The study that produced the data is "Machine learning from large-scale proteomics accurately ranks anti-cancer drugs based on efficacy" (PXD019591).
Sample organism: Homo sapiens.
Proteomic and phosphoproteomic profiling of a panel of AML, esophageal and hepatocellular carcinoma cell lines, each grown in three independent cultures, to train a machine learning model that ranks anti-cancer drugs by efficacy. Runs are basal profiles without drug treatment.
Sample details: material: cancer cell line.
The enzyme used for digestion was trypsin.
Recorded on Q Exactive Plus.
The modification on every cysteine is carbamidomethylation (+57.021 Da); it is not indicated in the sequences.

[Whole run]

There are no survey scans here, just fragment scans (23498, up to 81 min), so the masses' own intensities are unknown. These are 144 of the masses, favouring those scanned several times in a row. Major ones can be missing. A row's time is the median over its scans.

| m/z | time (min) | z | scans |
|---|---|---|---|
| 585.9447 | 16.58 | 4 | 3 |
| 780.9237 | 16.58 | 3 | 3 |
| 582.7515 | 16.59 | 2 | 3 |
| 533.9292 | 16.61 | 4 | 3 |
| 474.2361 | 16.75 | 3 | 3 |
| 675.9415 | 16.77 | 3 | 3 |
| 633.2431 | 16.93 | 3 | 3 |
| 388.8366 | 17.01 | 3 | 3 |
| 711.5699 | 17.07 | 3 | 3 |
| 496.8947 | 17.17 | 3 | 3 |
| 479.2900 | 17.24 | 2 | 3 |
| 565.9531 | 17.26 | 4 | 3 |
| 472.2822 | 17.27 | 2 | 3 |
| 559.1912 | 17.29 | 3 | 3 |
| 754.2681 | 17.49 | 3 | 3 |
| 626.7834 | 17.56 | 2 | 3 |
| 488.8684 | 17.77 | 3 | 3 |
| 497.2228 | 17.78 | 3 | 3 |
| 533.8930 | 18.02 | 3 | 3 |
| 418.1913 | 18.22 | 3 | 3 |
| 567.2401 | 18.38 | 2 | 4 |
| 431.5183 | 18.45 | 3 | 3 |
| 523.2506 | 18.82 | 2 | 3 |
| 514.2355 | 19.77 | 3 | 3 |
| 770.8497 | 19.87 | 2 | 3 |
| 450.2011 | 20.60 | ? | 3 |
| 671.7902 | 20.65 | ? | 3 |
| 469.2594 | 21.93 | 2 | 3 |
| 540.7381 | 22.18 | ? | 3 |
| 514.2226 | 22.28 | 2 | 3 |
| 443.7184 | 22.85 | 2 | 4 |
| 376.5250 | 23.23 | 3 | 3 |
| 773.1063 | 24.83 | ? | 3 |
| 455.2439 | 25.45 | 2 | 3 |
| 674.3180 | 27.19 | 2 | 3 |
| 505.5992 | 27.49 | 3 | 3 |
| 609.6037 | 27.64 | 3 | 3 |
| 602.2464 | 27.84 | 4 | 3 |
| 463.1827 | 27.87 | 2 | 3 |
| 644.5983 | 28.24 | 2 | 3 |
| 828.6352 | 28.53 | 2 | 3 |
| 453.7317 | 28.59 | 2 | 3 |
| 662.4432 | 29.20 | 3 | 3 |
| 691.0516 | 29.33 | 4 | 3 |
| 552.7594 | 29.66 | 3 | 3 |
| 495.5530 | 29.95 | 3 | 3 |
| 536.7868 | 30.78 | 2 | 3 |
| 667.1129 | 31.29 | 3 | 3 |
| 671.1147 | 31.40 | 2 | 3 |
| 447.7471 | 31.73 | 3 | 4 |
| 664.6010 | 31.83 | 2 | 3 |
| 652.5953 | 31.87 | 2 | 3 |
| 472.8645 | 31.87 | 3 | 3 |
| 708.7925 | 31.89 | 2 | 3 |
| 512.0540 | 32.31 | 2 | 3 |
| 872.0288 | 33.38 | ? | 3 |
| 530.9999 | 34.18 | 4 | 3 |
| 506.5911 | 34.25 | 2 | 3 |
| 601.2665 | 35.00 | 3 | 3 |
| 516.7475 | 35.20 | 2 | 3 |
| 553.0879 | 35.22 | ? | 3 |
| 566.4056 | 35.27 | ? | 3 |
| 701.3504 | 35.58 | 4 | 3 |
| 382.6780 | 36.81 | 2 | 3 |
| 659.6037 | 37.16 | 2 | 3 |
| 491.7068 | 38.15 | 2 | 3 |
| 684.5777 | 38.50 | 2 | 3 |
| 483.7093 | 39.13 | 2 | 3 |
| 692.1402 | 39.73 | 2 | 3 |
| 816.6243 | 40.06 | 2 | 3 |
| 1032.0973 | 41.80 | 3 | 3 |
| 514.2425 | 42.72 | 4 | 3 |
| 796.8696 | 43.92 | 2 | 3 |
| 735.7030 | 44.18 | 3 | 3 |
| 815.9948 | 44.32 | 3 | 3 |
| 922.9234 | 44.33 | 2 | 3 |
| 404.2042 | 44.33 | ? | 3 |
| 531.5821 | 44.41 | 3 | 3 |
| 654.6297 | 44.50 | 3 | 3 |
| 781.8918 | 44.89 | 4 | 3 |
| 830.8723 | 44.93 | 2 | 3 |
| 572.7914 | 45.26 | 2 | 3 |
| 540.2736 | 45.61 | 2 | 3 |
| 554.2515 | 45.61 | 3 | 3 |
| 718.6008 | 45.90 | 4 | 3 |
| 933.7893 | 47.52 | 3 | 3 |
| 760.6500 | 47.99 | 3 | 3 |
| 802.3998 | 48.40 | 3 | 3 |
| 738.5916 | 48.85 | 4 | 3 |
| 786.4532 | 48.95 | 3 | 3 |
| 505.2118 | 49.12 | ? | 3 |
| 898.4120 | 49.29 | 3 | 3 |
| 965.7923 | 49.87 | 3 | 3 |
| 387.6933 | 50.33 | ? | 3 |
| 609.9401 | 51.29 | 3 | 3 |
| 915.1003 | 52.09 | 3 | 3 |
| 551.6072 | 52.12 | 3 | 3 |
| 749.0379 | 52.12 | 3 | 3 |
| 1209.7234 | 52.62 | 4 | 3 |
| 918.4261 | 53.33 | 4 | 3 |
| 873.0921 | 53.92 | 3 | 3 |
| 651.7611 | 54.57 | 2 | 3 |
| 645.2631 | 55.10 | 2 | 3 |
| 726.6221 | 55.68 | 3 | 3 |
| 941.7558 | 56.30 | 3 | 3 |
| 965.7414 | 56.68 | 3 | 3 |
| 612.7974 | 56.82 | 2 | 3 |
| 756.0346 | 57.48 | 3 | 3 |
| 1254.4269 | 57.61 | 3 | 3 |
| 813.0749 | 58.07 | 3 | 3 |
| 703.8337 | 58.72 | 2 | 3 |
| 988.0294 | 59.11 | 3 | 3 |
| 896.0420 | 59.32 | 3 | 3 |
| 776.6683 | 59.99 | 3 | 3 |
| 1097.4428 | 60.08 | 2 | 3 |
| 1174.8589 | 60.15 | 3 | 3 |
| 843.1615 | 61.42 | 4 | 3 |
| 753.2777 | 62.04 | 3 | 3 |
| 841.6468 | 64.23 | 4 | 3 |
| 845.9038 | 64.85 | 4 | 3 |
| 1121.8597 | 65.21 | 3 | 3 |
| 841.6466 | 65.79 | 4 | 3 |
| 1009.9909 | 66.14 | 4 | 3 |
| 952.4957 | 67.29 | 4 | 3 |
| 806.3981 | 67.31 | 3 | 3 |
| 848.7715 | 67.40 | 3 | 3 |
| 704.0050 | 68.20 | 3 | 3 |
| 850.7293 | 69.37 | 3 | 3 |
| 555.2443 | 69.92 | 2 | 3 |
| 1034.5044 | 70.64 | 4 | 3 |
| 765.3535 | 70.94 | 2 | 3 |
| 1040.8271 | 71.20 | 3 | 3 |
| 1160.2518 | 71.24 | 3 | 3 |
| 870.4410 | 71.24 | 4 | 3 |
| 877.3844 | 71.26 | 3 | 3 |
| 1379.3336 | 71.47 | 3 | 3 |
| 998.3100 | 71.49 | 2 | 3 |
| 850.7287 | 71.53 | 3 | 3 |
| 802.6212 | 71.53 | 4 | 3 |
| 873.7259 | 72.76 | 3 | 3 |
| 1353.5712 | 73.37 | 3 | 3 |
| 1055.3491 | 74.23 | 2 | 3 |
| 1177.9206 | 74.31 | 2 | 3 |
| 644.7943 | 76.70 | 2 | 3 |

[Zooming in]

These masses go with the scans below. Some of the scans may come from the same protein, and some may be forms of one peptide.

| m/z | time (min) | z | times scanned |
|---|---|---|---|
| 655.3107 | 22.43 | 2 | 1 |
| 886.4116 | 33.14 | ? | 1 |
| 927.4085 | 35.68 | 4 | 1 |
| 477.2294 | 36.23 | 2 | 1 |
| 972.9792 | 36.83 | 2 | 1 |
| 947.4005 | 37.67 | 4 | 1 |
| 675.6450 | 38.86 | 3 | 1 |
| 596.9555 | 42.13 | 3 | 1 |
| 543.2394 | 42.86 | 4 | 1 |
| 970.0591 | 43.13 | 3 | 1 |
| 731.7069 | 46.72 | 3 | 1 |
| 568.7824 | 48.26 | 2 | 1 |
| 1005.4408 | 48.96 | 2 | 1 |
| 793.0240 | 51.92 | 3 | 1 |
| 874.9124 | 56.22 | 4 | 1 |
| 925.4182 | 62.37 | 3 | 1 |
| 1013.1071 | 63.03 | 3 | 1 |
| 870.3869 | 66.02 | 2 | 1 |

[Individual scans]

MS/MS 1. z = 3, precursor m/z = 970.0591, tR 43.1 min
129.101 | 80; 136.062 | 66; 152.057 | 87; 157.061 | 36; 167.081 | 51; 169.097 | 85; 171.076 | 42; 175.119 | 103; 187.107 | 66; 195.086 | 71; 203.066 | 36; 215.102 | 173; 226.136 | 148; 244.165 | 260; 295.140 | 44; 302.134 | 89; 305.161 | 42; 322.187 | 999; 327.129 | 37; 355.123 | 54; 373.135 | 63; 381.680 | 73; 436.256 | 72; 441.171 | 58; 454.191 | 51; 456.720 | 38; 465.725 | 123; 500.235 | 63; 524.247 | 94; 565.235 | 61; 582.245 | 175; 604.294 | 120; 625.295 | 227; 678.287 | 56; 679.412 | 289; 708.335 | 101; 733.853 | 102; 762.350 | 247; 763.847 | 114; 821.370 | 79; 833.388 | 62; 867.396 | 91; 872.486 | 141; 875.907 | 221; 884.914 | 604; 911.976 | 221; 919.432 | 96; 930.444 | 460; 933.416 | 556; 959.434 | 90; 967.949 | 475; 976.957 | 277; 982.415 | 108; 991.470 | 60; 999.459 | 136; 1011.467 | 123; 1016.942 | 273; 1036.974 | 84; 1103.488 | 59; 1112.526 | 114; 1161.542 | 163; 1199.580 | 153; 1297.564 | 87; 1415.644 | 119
Leading candidate: VDSSTNSS(+79.97)PSPQQSESLS(+79.97)PAHTSDFR (tentative); VDSSTNSSPS(+79.97)PQQSESLS(+79.97)PAHTSDFR (speculative); VDSSTNS(+79.97)SPSPQQSESLS(+79.97)PAHTSDFR (speculative); VDSS(+79.97)TNSSPSPQQSESLS(+79.97)PAHTSDFR (speculative)
From: B-cell CLL/lymphoma 7 protein family member B (BCL7B, Q9BQE9)
Peak annotations, taking the likeliest candidate: y_1 (175.12), y_2 (322.19), y_4 (524.25), y_5 (625.30), y_6 (762.35), y_6^2+ (381.68), y_7 (833.39), y_8 (930.44), y_8^2+ (465.73), y_11 (1297.56), b_2 (215.10), b_3 (302.13), y_2-NH3 (305.16), y_8-H2O^2+ (456.72), y_9-H3PO4 (999.46), y_9-H3PO4^2+ (500.24), y_11-H3PO4 (1199.58), y_13-H3PO4 (1415.64), y_13-H3PO4^2+ (708.34), y_16-H3PO4^2+ (884.91), y_18-H3PO4^2+ (976.96), y_18-H2O^2+ (1016.94), a_2 (187.11), internal PA (169.10), internal DS (203.07), internal HTSD (441.17)

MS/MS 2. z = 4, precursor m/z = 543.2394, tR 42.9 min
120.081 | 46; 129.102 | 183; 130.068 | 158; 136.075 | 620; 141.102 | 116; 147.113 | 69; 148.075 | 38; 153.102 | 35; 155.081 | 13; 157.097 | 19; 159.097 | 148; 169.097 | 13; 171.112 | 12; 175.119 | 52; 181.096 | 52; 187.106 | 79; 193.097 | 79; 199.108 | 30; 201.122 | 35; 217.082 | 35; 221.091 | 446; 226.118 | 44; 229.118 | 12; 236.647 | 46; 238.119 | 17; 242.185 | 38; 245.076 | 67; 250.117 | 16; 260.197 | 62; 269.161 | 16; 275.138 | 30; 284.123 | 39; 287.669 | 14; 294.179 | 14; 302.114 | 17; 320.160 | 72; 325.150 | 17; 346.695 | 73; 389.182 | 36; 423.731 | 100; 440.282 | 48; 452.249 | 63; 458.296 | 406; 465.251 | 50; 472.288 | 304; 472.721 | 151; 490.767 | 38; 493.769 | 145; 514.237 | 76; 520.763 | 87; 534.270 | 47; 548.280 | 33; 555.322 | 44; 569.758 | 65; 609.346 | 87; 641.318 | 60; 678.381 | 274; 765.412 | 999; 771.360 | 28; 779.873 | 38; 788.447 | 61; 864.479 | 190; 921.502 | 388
Leading candidate: KLSSWDQAET(+79.97)PGHT(+79.97)PSLR (fair); KLS(+79.97)SWDQAETPGHT(+79.97)PSLR (speculative); KLSS(+79.97)WDQAETPGHT(+79.97)PSLR (speculative)
From: Splicing factor 3B subunit 1 (SF3B1, O75533)
Peak annotations, taking the likeliest candidate: y_1 (175.12), y_4 (472.29), y_4^2+ (236.65), y_8^2+ (472.72), b_2 (242.19), y_5-H3PO4 (555.32), y_6-H3PO4^2+ (346.70), y_8-H3PO4^2+ (423.73)

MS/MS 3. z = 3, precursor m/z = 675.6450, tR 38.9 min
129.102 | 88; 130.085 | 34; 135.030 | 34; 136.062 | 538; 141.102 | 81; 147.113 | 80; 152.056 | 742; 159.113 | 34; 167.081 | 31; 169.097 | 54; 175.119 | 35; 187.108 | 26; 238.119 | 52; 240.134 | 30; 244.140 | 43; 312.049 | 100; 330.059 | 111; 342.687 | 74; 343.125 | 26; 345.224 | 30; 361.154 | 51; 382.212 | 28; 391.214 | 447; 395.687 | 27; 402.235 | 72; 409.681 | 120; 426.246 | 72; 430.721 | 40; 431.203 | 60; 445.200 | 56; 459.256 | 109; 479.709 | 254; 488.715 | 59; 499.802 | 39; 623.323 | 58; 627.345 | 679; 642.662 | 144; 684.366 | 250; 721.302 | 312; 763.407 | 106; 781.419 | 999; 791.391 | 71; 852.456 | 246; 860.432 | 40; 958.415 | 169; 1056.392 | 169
Leading candidate: RSS(+79.97)LQS(+79.97)PASVAPPQGPGTK (good); RS(+79.97)SLQS(+79.97)PASVAPPQGPGTK (speculative)
From: Coiled-coil domain-containing protein 88B (CCDC88B, A6NC98)
Peak annotations, taking the likeliest candidate: y_1 (147.11), y_4 (402.24), y_5 (459.26), y_7 (684.37), y_7^2+ (342.69), y_8 (781.42), y_8^2+ (391.21), y_9 (852.46), b_2 (244.14), y_1-H2O (129.10), y_1-NH3 (130.09), y_8-H2O (763.41), y_8-H2O^2+ (382.21), b_4-H3PO4 (426.25), b_6-H3PO4 (721.30), b_6-H3PO4^2+ (361.15), b_7-H3PO4^2+ (409.68), b_8-H3PO4^2+ (445.20), b_9-H2O (1056.39), b_9-H3PO4^2+ (488.72), internal PA-CO (141.10), internal SV-CO (159.11), internal PA (169.10), internal SV (187.11)

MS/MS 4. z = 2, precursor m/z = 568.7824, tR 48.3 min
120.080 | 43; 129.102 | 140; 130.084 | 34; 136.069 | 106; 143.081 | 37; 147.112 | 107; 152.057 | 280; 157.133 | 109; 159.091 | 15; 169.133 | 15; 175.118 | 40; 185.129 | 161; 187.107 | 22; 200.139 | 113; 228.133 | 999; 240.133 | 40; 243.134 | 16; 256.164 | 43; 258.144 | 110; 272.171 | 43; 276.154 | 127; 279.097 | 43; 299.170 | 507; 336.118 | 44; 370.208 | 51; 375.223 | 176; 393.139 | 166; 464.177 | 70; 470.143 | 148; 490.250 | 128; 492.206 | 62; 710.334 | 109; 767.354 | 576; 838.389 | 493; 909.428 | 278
Leading candidate: VQAM(+15.99)QISSEK (speculative)
From: Protein CDV3 homolog (CDV3, Q9UKY7), if the peptide is right
Peak annotations: y_1 (147.11), y_2 (276.15), y_7 (838.39), y_8 (909.43), b_2 (228.13), b_3 (299.17), y_1-H2O (129.10), y_1-NH3 (130.08), y_2-H2O (258.14), a_2 (200.14)

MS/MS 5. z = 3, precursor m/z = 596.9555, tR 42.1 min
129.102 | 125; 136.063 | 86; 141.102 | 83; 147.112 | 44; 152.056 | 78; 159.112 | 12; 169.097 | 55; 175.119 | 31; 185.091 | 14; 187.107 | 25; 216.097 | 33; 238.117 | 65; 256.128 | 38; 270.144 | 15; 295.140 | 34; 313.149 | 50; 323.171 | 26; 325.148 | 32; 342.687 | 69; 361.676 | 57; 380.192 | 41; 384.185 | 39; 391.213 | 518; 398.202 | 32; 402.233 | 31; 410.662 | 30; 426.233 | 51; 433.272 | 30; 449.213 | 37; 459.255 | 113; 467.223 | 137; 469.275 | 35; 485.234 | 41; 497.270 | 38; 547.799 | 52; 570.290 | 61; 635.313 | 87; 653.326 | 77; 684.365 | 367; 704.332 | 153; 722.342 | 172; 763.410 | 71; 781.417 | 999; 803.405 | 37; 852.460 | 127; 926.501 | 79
Leading candidate: SSLQS(+79.97)PASVAPPQGPGTK (tentative); S(+79.97)SLQSPASVAPPQGPGTK (speculative); SS(+79.97)LQSPASVAPPQGPGTK (speculative)
From: Coiled-coil domain-containing protein 88B (CCDC88B, A6NC98)
Peak annotations, taking the likeliest candidate: y_1 (147.11), y_4 (402.23), y_5 (459.26), y_7 (684.37), y_7^2+ (342.69), y_8 (781.42), y_8^2+ (391.21), y_9 (852.46), y_1-H2O (129.10), y_6-NH3 (570.29), y_8-H2O (763.41), b_3-H2O (270.14), b_4-H2O (398.20), b_5-H3PO4 (485.23), b_7-H3PO4 (653.33), internal PA-CO (141.10), internal SV-CO (159.11), internal PA (169.10), internal SV (187.11), internal PAS-H2O (238.12), internal PAS (256.13), internal GPGT (313.15), internal PPQ (323.17), internal PPQG (380.19), internal PASVA (426.23)

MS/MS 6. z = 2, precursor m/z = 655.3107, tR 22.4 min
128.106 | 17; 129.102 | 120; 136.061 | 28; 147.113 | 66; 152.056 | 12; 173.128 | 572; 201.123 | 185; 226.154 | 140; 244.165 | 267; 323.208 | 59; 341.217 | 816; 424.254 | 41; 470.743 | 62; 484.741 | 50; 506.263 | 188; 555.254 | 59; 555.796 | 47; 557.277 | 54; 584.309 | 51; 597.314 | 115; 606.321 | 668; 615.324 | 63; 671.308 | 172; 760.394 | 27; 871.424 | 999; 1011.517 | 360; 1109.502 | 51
Leading candidate: TVNSTRET(+79.97)PPK (good)
From: Heterochromatin protein 1-binding protein 3 (HP1BP3, Q5SSJ5)
Peak annotations: y_1 (147.11), y_2 (244.17), y_3 (341.22), y_9 (1109.50), y_9^2+ (555.25), b_2 (201.12), y_1-H2O (129.10), y_2-H2O (226.15), y_3-H2O (323.21), y_4-H3PO4 (424.25), y_9-H3PO4 (1011.52), y_9-H3PO4^2+ (506.26), y_10-H3PO4^2+ (555.80), b_8-H3PO4 (871.42), b_9-H3PO4^2+ (484.74), a_2 (173.13), precursor-H3PO4^2+ (606.32)

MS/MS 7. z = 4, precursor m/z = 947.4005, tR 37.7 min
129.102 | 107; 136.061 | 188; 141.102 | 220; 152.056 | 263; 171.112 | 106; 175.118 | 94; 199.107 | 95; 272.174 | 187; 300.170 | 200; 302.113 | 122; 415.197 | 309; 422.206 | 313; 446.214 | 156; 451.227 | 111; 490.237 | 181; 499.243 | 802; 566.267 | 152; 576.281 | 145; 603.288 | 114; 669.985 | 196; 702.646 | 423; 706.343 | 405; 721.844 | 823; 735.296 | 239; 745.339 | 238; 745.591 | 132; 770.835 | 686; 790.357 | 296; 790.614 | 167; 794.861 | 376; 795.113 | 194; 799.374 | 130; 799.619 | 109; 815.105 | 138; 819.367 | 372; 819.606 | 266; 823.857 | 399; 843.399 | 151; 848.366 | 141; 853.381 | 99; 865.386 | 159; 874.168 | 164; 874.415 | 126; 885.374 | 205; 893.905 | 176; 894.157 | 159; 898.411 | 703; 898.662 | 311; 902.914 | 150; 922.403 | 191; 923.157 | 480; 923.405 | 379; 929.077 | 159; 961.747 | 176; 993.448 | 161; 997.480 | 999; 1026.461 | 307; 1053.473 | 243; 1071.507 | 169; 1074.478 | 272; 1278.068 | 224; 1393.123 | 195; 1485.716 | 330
Leading candidate: IWDPTPSHT(+79.97)PAGAATPGRGDT(+79.97)PGHAT(+79.97)PGHGGATSSAR (speculative); IWDPT(+79.97)PSHTPAGAATPGRGDT(+79.97)PGHAT(+79.97)PGHGGATSSAR (speculative); IWDPTPS(+79.97)HTPAGAATPGRGDT(+79.97)PGHAT(+79.97)PGHGGATSSAR (speculative); IWDPTPSHTPAGAAT(+79.97)PGRGDT(+79.97)PGHAT(+79.97)PGHGGATSSAR (speculative)
From: Splicing factor 3B subunit 1 (SF3B1, O75533), if the peptide is right
Peak annotations, taking the likeliest candidate: y_1 (175.12), y_8 (706.34), y_9 (843.40), y_9^2+ (422.21), y_11 (997.48), y_11^2+ (499.24), y_16^2+ (770.84), b_2 (300.17), b_3 (415.20), y_11-H2O^2+ (490.24), y_13-H3PO4^2+ (576.28), y_16-H3PO4^2+ (721.84), y_22-H3PO4^2+ (1053.47), b_15-H3PO4 (1485.72), a_2 (272.17)

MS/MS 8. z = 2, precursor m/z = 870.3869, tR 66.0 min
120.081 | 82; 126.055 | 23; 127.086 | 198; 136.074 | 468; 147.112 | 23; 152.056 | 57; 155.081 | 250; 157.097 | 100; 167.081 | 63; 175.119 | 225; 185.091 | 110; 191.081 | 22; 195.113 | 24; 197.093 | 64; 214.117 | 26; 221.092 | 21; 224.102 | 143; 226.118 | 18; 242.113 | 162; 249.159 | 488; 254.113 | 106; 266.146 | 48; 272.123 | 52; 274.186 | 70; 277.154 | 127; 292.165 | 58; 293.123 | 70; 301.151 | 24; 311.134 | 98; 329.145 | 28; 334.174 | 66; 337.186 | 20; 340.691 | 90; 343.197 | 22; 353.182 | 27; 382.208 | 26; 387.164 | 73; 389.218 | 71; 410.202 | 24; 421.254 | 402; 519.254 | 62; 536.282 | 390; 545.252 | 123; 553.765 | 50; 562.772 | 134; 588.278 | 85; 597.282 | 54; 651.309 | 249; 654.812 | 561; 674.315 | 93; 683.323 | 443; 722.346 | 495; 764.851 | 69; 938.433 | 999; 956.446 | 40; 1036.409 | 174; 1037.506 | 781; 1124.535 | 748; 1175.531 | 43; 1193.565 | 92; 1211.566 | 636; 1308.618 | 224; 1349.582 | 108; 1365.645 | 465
Leading candidate: LYGPSSVS(+79.97)FADDFVR (firm)
From: Serpin H1 (SERPINH1, P50454)
Peak annotations: y_1 (175.12), y_2 (274.19), y_3 (421.25), y_4 (536.28), y_5 (651.31), y_6 (722.35), y_8 (1036.41), b_2 (277.15), b_3 (334.17), y_4-NH3 (519.25), y_8-H3PO4 (938.43), y_9-H3PO4 (1037.51), y_10-H3PO4 (1124.54), y_10-H3PO4^2+ (562.77), y_11-H3PO4 (1211.57), y_12-H3PO4 (1308.62), y_12-H3PO4^2+ (654.81), y_13-H3PO4 (1365.65), y_13-H3PO4^2+ (683.32), y_14-H3PO4^2+ (764.85), a_2 (249.16), internal GP-CO (127.09), internal GP (155.08), internal PS-CO (157.10), internal PS-H2O (167.08), internal PS (185.09), internal YG (221.09), internal GPS-H2O (224.10), internal GPS (242.11), internal PSS-H2O (254.11), internal PSS (272.12), internal GPSS (329.15), imm. F (120.08), imm. Y (136.07)

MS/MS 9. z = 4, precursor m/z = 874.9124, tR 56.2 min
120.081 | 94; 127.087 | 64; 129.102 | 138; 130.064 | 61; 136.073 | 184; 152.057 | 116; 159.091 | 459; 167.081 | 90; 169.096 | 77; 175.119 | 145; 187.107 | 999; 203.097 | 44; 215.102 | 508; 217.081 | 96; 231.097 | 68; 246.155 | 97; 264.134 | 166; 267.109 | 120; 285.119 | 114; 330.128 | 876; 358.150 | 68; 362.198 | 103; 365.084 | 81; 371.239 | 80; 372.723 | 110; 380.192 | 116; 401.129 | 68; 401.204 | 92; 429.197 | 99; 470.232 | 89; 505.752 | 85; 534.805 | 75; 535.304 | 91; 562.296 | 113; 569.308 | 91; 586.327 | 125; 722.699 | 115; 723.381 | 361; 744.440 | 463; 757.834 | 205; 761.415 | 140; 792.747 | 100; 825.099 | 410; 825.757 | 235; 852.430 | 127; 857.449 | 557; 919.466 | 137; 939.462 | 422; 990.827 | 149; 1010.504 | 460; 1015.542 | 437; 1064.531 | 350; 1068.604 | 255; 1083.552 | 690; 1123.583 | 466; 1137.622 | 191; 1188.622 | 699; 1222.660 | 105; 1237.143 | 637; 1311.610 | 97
Leading candidate: DVDVSEDS(+79.97)PPPLPERTPESFVLASEHNTPVR (fair); DVDVS(+79.97)EDSPPPLPERTPESFVLASEHNTPVR (speculative)
From: Tyrosine-protein phosphatase non-receptor type 12 (PTPN12, Q05209)
Peak annotations, taking the likeliest candidate: y_1 (175.12), y_3 (371.24), y_5 (586.33), y_6 (723.38), y_6^2+ (362.20), y_7 (852.43), y_8 (939.46), y_8^2+ (470.23), y_9 (1010.50), y_9^2+ (505.75), y_10 (1123.58), y_10^2+ (562.30), y_11 (1222.66), y_19^2+ (1083.55), y_19^3+ (722.70), y_21^2+ (1188.62), y_21^3+ (792.75), y_22^2+ (1237.14), y_22^3+ (825.10), y_23^3+ (857.45), b_2 (215.10), b_3 (330.13), b_4 (429.20), y_5-NH3 (569.31), a_2 (187.11), a_4 (401.20), internal SE (217.08), internal EH (267.11), imm. F (120.08)

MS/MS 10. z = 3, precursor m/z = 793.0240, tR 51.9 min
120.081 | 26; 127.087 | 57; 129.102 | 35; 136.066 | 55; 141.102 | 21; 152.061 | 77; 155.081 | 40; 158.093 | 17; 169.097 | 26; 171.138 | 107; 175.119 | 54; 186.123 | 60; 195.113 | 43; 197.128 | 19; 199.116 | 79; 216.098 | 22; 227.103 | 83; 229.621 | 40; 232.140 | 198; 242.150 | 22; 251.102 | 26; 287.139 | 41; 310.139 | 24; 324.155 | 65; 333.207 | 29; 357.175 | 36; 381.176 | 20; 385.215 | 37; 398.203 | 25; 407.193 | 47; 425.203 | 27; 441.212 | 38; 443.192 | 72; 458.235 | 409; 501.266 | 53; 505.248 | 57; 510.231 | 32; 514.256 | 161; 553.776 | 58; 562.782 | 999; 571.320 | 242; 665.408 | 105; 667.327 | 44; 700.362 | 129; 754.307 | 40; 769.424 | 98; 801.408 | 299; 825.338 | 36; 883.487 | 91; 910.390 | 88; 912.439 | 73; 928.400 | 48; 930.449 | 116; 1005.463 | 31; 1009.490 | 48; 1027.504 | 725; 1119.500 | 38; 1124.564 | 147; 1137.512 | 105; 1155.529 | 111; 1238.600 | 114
Leading candidate: LGADGAGSTES(+79.97)LGGPPETELPEGR (tentative); LGADGAGS(+79.97)TESLGGPPETELPEGR (speculative); LGADGAGST(+79.97)ESLGGPPETELPEGR (speculative)
From: Coiled-coil domain-containing protein 88B (CCDC88B, A6NC98)
Peak annotations, taking the likeliest candidate: y_1 (175.12), y_2 (232.14), y_4 (458.24), y_4^2+ (229.62), y_5 (571.32), y_6 (700.36), y_7 (801.41), y_8 (930.45), y_9 (1027.50), y_9^2+ (514.26), y_10 (1124.56), y_10^2+ (562.78), y_12 (1238.60), b_3 (242.15), b_4 (357.18), y_1-NH3 (158.09), y_4-NH3 (441.21), y_8-H2O (912.44), y_9-H2O (1009.49), y_9-H2O^2+ (505.25), y_10-H2O^2+ (553.78), b_11-H3PO4 (928.40), b_14-H3PO4 (1155.53), internal GP-CO (127.09), internal GP (155.08), internal PP (195.11), internal AGS (216.10), internal PE (227.10), internal PPE (324.16), internal GPPE (381.18), internal PPET (425.20), internal PPETEL (667.33)

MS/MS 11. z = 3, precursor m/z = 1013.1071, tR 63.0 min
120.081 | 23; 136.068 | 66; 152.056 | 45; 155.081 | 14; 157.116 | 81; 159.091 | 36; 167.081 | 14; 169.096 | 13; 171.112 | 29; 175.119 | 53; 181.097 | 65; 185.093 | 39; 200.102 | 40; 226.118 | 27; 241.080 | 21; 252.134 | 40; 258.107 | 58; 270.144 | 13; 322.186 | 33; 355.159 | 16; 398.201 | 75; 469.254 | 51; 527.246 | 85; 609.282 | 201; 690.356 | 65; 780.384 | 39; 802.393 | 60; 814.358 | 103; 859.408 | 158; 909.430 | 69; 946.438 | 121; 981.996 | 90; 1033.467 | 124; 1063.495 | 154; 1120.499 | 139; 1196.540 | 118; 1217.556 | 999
Leading candidate: AIGSGESET(+79.97)PPSTPTAQEPSSSGGFEFFR (speculative); AIGSGES(+79.97)ETPPSTPTAQEPSSSGGFEFFR (speculative); AIGS(+79.97)GESETPPSTPTAQEPSSSGGFEFFR (speculative)
From: Guanine nucleotide exchange factor subunit RIC1 (RIC1, Q4ADV7)
Peak annotations, taking the likeliest candidate: y_1 (175.12), y_2 (322.19), y_3 (469.25), y_6 (802.39), y_7 (859.41), y_8 (946.44), y_9 (1033.47), y_10 (1120.50), y_11 (1217.56), y_11^2+ (609.28), y_20^2+ (1063.50), b_9-H3PO4 (814.36), b_13-H3PO4 (1196.54), internal PS-H2O (167.08), internal IG (171.11), internal PS (185.09), internal AQ (200.10), internal PTA-H2O (252.13), internal QE (258.11), internal PTA (270.14), internal QEP (355.16), internal PTAQ (398.20), internal PTAQE (527.25), imm. F (120.08)

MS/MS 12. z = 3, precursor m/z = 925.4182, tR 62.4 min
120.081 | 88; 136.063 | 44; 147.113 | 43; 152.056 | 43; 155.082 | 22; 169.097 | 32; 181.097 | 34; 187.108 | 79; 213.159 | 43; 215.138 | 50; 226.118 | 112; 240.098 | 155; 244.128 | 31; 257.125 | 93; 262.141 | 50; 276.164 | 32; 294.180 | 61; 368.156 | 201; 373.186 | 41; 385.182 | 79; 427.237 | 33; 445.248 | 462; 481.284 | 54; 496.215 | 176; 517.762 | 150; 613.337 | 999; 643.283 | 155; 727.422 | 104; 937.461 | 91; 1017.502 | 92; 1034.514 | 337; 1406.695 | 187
Leading candidate: (-17.03)-QQQQFSS(+79.97)LDDKPQFPGASAEFIDK (tentative); (-17.03)-QQQQFS(+79.97)SLDDKPQFPGASAEFIDK (speculative)
From: 2-oxoisovalerate dehydrogenase subunit alpha, mitochondrial (BCKDHA, P12694)
Peak annotations, taking the likeliest candidate: y_1 (147.11), y_2 (262.14), y_9 (937.46), y_10 (1034.51), y_10^2+ (517.76), y_13 (1406.70), b_2 (240.10), b_3 (368.16), b_4 (496.22), b_5 (643.28), y_2-H2O (244.13), internal PG (155.08), internal PQ (226.12), internal QQ (257.13), internal PQF (373.19), internal QQQ (385.18), imm. F (120.08)

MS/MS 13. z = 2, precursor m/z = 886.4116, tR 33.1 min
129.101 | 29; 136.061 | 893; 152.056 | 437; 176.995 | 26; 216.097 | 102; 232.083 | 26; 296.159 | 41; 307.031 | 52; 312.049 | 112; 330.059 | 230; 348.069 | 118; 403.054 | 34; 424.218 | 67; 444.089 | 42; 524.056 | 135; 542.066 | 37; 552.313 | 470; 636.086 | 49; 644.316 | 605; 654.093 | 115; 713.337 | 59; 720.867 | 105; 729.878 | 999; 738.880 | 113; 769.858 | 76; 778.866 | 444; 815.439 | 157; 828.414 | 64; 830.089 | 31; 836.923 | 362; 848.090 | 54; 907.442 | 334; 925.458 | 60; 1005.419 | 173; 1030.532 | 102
Leading candidate: TNPPTQKPPS(+79.97)PPMSGR (good)
From: Abl interactor 1 (ABI1, Q8IZP0)
Peak annotations: y_6 (644.32), y_9 (1005.42), y_14^2+ (778.87), b_2 (216.10), y_7-H3PO4 (713.34), y_9-H3PO4 (907.44), y_14-H3PO4^2+ (729.88), y_14-H2O^2+ (769.86), b_8-NH3^2+ (424.22), b_10-H3PO4 (1030.53), internal PPT (296.16), internal PPTQK (552.31)

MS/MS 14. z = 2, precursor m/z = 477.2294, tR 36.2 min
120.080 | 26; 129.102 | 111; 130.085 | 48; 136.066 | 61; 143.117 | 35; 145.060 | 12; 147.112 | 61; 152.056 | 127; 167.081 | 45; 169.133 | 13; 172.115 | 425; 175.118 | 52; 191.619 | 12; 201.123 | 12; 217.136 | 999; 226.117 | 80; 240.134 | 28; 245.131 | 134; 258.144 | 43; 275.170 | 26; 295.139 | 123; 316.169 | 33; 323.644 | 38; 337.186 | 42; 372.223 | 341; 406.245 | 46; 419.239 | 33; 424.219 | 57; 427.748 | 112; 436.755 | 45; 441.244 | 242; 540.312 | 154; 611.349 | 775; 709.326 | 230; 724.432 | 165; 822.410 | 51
Leading candidate: MIAVS(+79.97)PQK (firm)
From: YEATS domain-containing protein 2 (YEATS2, Q9ULM3)
Peak annotations: y_1 (147.11), y_2 (275.17), y_3 (372.22), y_6 (709.33), y_7 (822.41), b_2 (245.13), b_3 (316.17), y_1-H2O (129.10), y_1-NH3 (130.09), y_2-NH3 (258.14), y_4-H3PO4 (441.24), y_5-H3PO4 (540.31), y_6-H3PO4 (611.35), y_7-H3PO4 (724.43), a_2 (217.14), internal PQ (226.12)

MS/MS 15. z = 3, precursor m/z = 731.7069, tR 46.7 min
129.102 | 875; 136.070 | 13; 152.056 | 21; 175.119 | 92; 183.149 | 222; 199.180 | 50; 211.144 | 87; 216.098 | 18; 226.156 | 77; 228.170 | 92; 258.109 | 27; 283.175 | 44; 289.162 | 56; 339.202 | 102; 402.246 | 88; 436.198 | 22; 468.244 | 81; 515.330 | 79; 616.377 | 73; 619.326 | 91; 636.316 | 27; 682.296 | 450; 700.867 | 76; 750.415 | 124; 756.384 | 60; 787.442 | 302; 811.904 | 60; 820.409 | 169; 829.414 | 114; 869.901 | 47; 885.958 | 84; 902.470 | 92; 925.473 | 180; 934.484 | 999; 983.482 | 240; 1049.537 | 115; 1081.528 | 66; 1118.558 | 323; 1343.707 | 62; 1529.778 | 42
Leading candidate: KVPLQEGPKS(+79.97)FDGNTLLNR (firm)
From: Tyrosine-protein phosphatase non-receptor type 12 (PTPN12, Q05209)
Peak annotations: y_1 (175.12), y_2 (289.16), y_3 (402.25), y_4 (515.33), y_5 (616.38), y_7 (787.44), y_8 (902.47), y_9 (1049.54), y_17^2+ (983.48), b_2 (228.17), y_10-H3PO4 (1118.56), y_12-H3PO4 (1343.71), y_13-H3PO4^2+ (700.87), y_14-H3PO4 (1529.78), y_15-H3PO4^2+ (829.41), y_15-NH3^2+ (869.90), y_16-H3PO4^2+ (885.96), y_17-H3PO4^2+ (934.48), b_2-NH3 (211.14), b_6-H2O^2+ (339.20), internal NT (216.10), internal PK (226.16), internal QE (258.11), internal GPK (283.18), internal PLQE (468.24)

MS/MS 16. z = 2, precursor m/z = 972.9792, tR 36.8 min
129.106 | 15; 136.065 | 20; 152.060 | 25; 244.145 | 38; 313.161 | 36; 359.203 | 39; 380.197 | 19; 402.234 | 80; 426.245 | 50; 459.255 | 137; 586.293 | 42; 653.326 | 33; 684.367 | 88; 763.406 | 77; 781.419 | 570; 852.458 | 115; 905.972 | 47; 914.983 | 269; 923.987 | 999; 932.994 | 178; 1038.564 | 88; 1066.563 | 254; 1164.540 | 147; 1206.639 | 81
Leading candidate: RSS(+79.97)LQSPASVAPPQGPGTK (tentative); RSSLQS(+79.97)PASVAPPQGPGTK (speculative); RS(+79.97)SLQSPASVAPPQGPGTK (speculative)
From: Coiled-coil domain-containing protein 88B (CCDC88B, A6NC98)
Peak annotations, taking the likeliest candidate: y_4 (402.23), y_5 (459.26), y_7 (684.37), y_8 (781.42), y_9 (852.46), y_11 (1038.56), y_13 (1206.64), b_11 (1164.54), y_8-H2O (763.41), b_3-H3PO4 (313.16), b_4-H3PO4 (426.25), b_11-H3PO4 (1066.56), precursor-H3PO4^2+ (923.99)

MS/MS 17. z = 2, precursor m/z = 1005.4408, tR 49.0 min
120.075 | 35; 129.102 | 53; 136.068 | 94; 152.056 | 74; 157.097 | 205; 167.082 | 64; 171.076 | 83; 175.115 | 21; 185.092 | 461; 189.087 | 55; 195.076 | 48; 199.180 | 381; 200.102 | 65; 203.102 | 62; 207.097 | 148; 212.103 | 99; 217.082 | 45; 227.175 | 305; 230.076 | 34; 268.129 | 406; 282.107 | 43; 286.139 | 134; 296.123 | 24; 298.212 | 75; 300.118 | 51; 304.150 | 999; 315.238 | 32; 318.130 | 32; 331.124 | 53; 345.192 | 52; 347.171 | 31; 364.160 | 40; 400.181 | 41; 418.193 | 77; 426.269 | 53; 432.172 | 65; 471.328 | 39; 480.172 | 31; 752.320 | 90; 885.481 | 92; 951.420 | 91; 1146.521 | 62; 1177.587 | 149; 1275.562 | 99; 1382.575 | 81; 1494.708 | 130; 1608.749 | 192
Leading candidate: IIAQFS(+79.97)KDYETTDNPST (firm)
From: NHS-like protein 2 (NHSL2, Q5HYW2)
Peak annotations: y_2 (207.10), y_3 (304.15), y_4 (418.19), b_2 (227.18), b_3 (298.21), b_4 (426.27), b_9 (1146.52), b_10 (1275.56), y_2-H2O (189.09), y_3-H2O (286.14), y_4-H2O (400.18), b_8-H3PO4 (885.48), b_10-H3PO4 (1177.59), b_13-H3PO4 (1494.71), b_14-H3PO4 (1608.75), a_2 (199.18), internal PS-CO (157.10), internal PS-H2O (167.08), internal PS (185.09), internal AQ (200.10), internal TT (203.10), internal NP (212.10), internal TD (217.08), internal DN (230.08), internal TTD-H2O (300.12), internal TTD (318.13), internal TDN (331.12), internal AQF (347.17), internal TTDN (432.17)

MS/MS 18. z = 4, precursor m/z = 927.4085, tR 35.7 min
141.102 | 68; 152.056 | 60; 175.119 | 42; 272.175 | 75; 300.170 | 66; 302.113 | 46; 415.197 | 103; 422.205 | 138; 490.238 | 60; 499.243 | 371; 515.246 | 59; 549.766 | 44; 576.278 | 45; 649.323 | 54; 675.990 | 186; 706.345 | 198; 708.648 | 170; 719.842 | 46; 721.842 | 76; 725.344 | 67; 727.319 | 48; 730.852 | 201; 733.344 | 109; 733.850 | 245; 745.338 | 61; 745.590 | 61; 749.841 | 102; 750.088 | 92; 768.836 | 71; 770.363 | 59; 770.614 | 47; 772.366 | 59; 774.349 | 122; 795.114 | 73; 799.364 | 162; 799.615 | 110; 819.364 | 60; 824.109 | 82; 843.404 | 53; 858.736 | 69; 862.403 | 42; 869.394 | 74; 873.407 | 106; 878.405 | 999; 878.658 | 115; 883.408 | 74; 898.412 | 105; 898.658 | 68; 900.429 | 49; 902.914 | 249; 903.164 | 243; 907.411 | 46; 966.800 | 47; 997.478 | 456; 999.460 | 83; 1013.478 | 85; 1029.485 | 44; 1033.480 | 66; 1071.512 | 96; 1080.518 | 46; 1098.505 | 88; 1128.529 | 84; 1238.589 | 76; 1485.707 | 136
Leading candidate: IWDPTPSHT(+79.97)PAGAATPGRGDT(+79.97)PGHATPGHGGATSSAR (speculative); IWDPT(+79.97)PSHTPAGAATPGRGDT(+79.97)PGHATPGHGGATSSAR (speculative); IWDPTPSHTPAGAAT(+79.97)PGRGDT(+79.97)PGHATPGHGGATSSAR (speculative); IWDPTPS(+79.97)HTPAGAATPGRGDT(+79.97)PGHATPGHGGATSSAR (speculative)
From: Splicing factor 3B subunit 1 (SF3B1, O75533), if the peptide is right
Peak annotations, taking the likeliest candidate: y_1 (175.12), y_7 (649.32), y_8 (706.35), y_9 (843.40), y_9^2+ (422.21), y_10 (900.43), y_11 (997.48), y_11^2+ (499.24), y_12^2+ (549.77), y_16^2+ (730.85), y_22^3+ (708.65), b_2 (300.17), b_3 (415.20), y_10-NH3 (883.41), y_11-H2O^2+ (490.24), y_12-H2O (1080.52), y_13-H2O^2+ (576.28), y_16-H2O^2+ (721.84), y_17-H3PO4^2+ (772.37), y_22-H3PO4^2+ (1013.48), b_15-H3PO4 (1485.71), a_2 (272.18), precursor-H3PO4^4+ (902.91), internal WD (302.11), precursor-H3PO4^4+ iso1 (903.16)

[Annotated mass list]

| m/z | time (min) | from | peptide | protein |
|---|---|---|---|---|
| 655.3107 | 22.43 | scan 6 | TVNSTRET(+79.97)PPK | HP1BP3 |
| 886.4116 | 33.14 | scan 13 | TNPPTQKPPS(+79.97)PPMSGR | ABI1 |
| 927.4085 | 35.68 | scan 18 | IWDPTPSHT(+79.97)PAGAATPGRGDT(+79.97)PGHATPGHGGATSSAR (only a guess) | SF3B1, if the peptide is right |
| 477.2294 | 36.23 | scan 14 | MIAVS(+79.97)PQK | YEATS2 |
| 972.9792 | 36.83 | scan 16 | RSS(+79.97)LQSPASVAPPQGPGTK (site uncertain) | CCDC88B |
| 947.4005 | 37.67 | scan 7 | IWDPTPSHT(+79.97)PAGAATPGRGDT(+79.97)PGHAT(+79.97)PGHGGATSSAR (only a guess) | SF3B1, if the peptide is right |
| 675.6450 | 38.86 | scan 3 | RSS(+79.97)LQS(+79.97)PASVAPPQGPGTK (site uncertain) | CCDC88B |
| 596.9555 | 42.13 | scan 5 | SSLQS(+79.97)PASVAPPQGPGTK (site uncertain) | CCDC88B |
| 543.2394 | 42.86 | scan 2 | KLSSWDQAET(+79.97)PGHT(+79.97)PSLR (site uncertain) | SF3B1 |
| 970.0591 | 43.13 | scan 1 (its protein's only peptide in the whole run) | VDSSTNSS(+79.97)PSPQQSESLS(+79.97)PAHTSDFR (site uncertain) | BCL7B (rests on one peptide) |
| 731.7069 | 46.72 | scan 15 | KVPLQEGPKS(+79.97)FDGNTLLNR | PTPN12 |
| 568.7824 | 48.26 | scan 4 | VQAM(+15.99)QISSEK (only a guess) | CDV3, if the peptide is right |
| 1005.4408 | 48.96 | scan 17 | IIAQFS(+79.97)KDYETTDNPST | NHSL2 |
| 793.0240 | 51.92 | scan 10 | LGADGAGSTES(+79.97)LGGPPETELPEGR (site uncertain) | CCDC88B |
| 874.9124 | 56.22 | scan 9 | DVDVSEDS(+79.97)PPPLPERTPESFVLASEHNTPVR (site uncertain) | PTPN12 |
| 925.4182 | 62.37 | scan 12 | (-17.03)-QQQQFSS(+79.97)LDDKPQFPGASAEFIDK (site uncertain) | BCKDHA |
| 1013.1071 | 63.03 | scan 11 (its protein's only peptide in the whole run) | AIGSGESET(+79.97)PPSTPTAQEPSSSGGFEFFR (site uncertain) | RIC1 (rests on one peptide) |
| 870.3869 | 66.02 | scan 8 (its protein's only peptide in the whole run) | LYGPSSVS(+79.97)FADDFVR | SERPINH1 (rests on one peptide) |

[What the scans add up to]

- Scans 3, 5, 10 and 16: 3 peptides of Coiled-coil domain-containing protein 88B (CCDC88B, A6NC98). These scans cover residues 595-613 and 1338-1361 of its 1476 residues.
- Scans 9 and 15: 2 peptides of Tyrosine-protein phosphatase non-receptor type 12 (PTPN12, Q05209). These scans cover residues 440-458 and 666-696 of its 780 residues.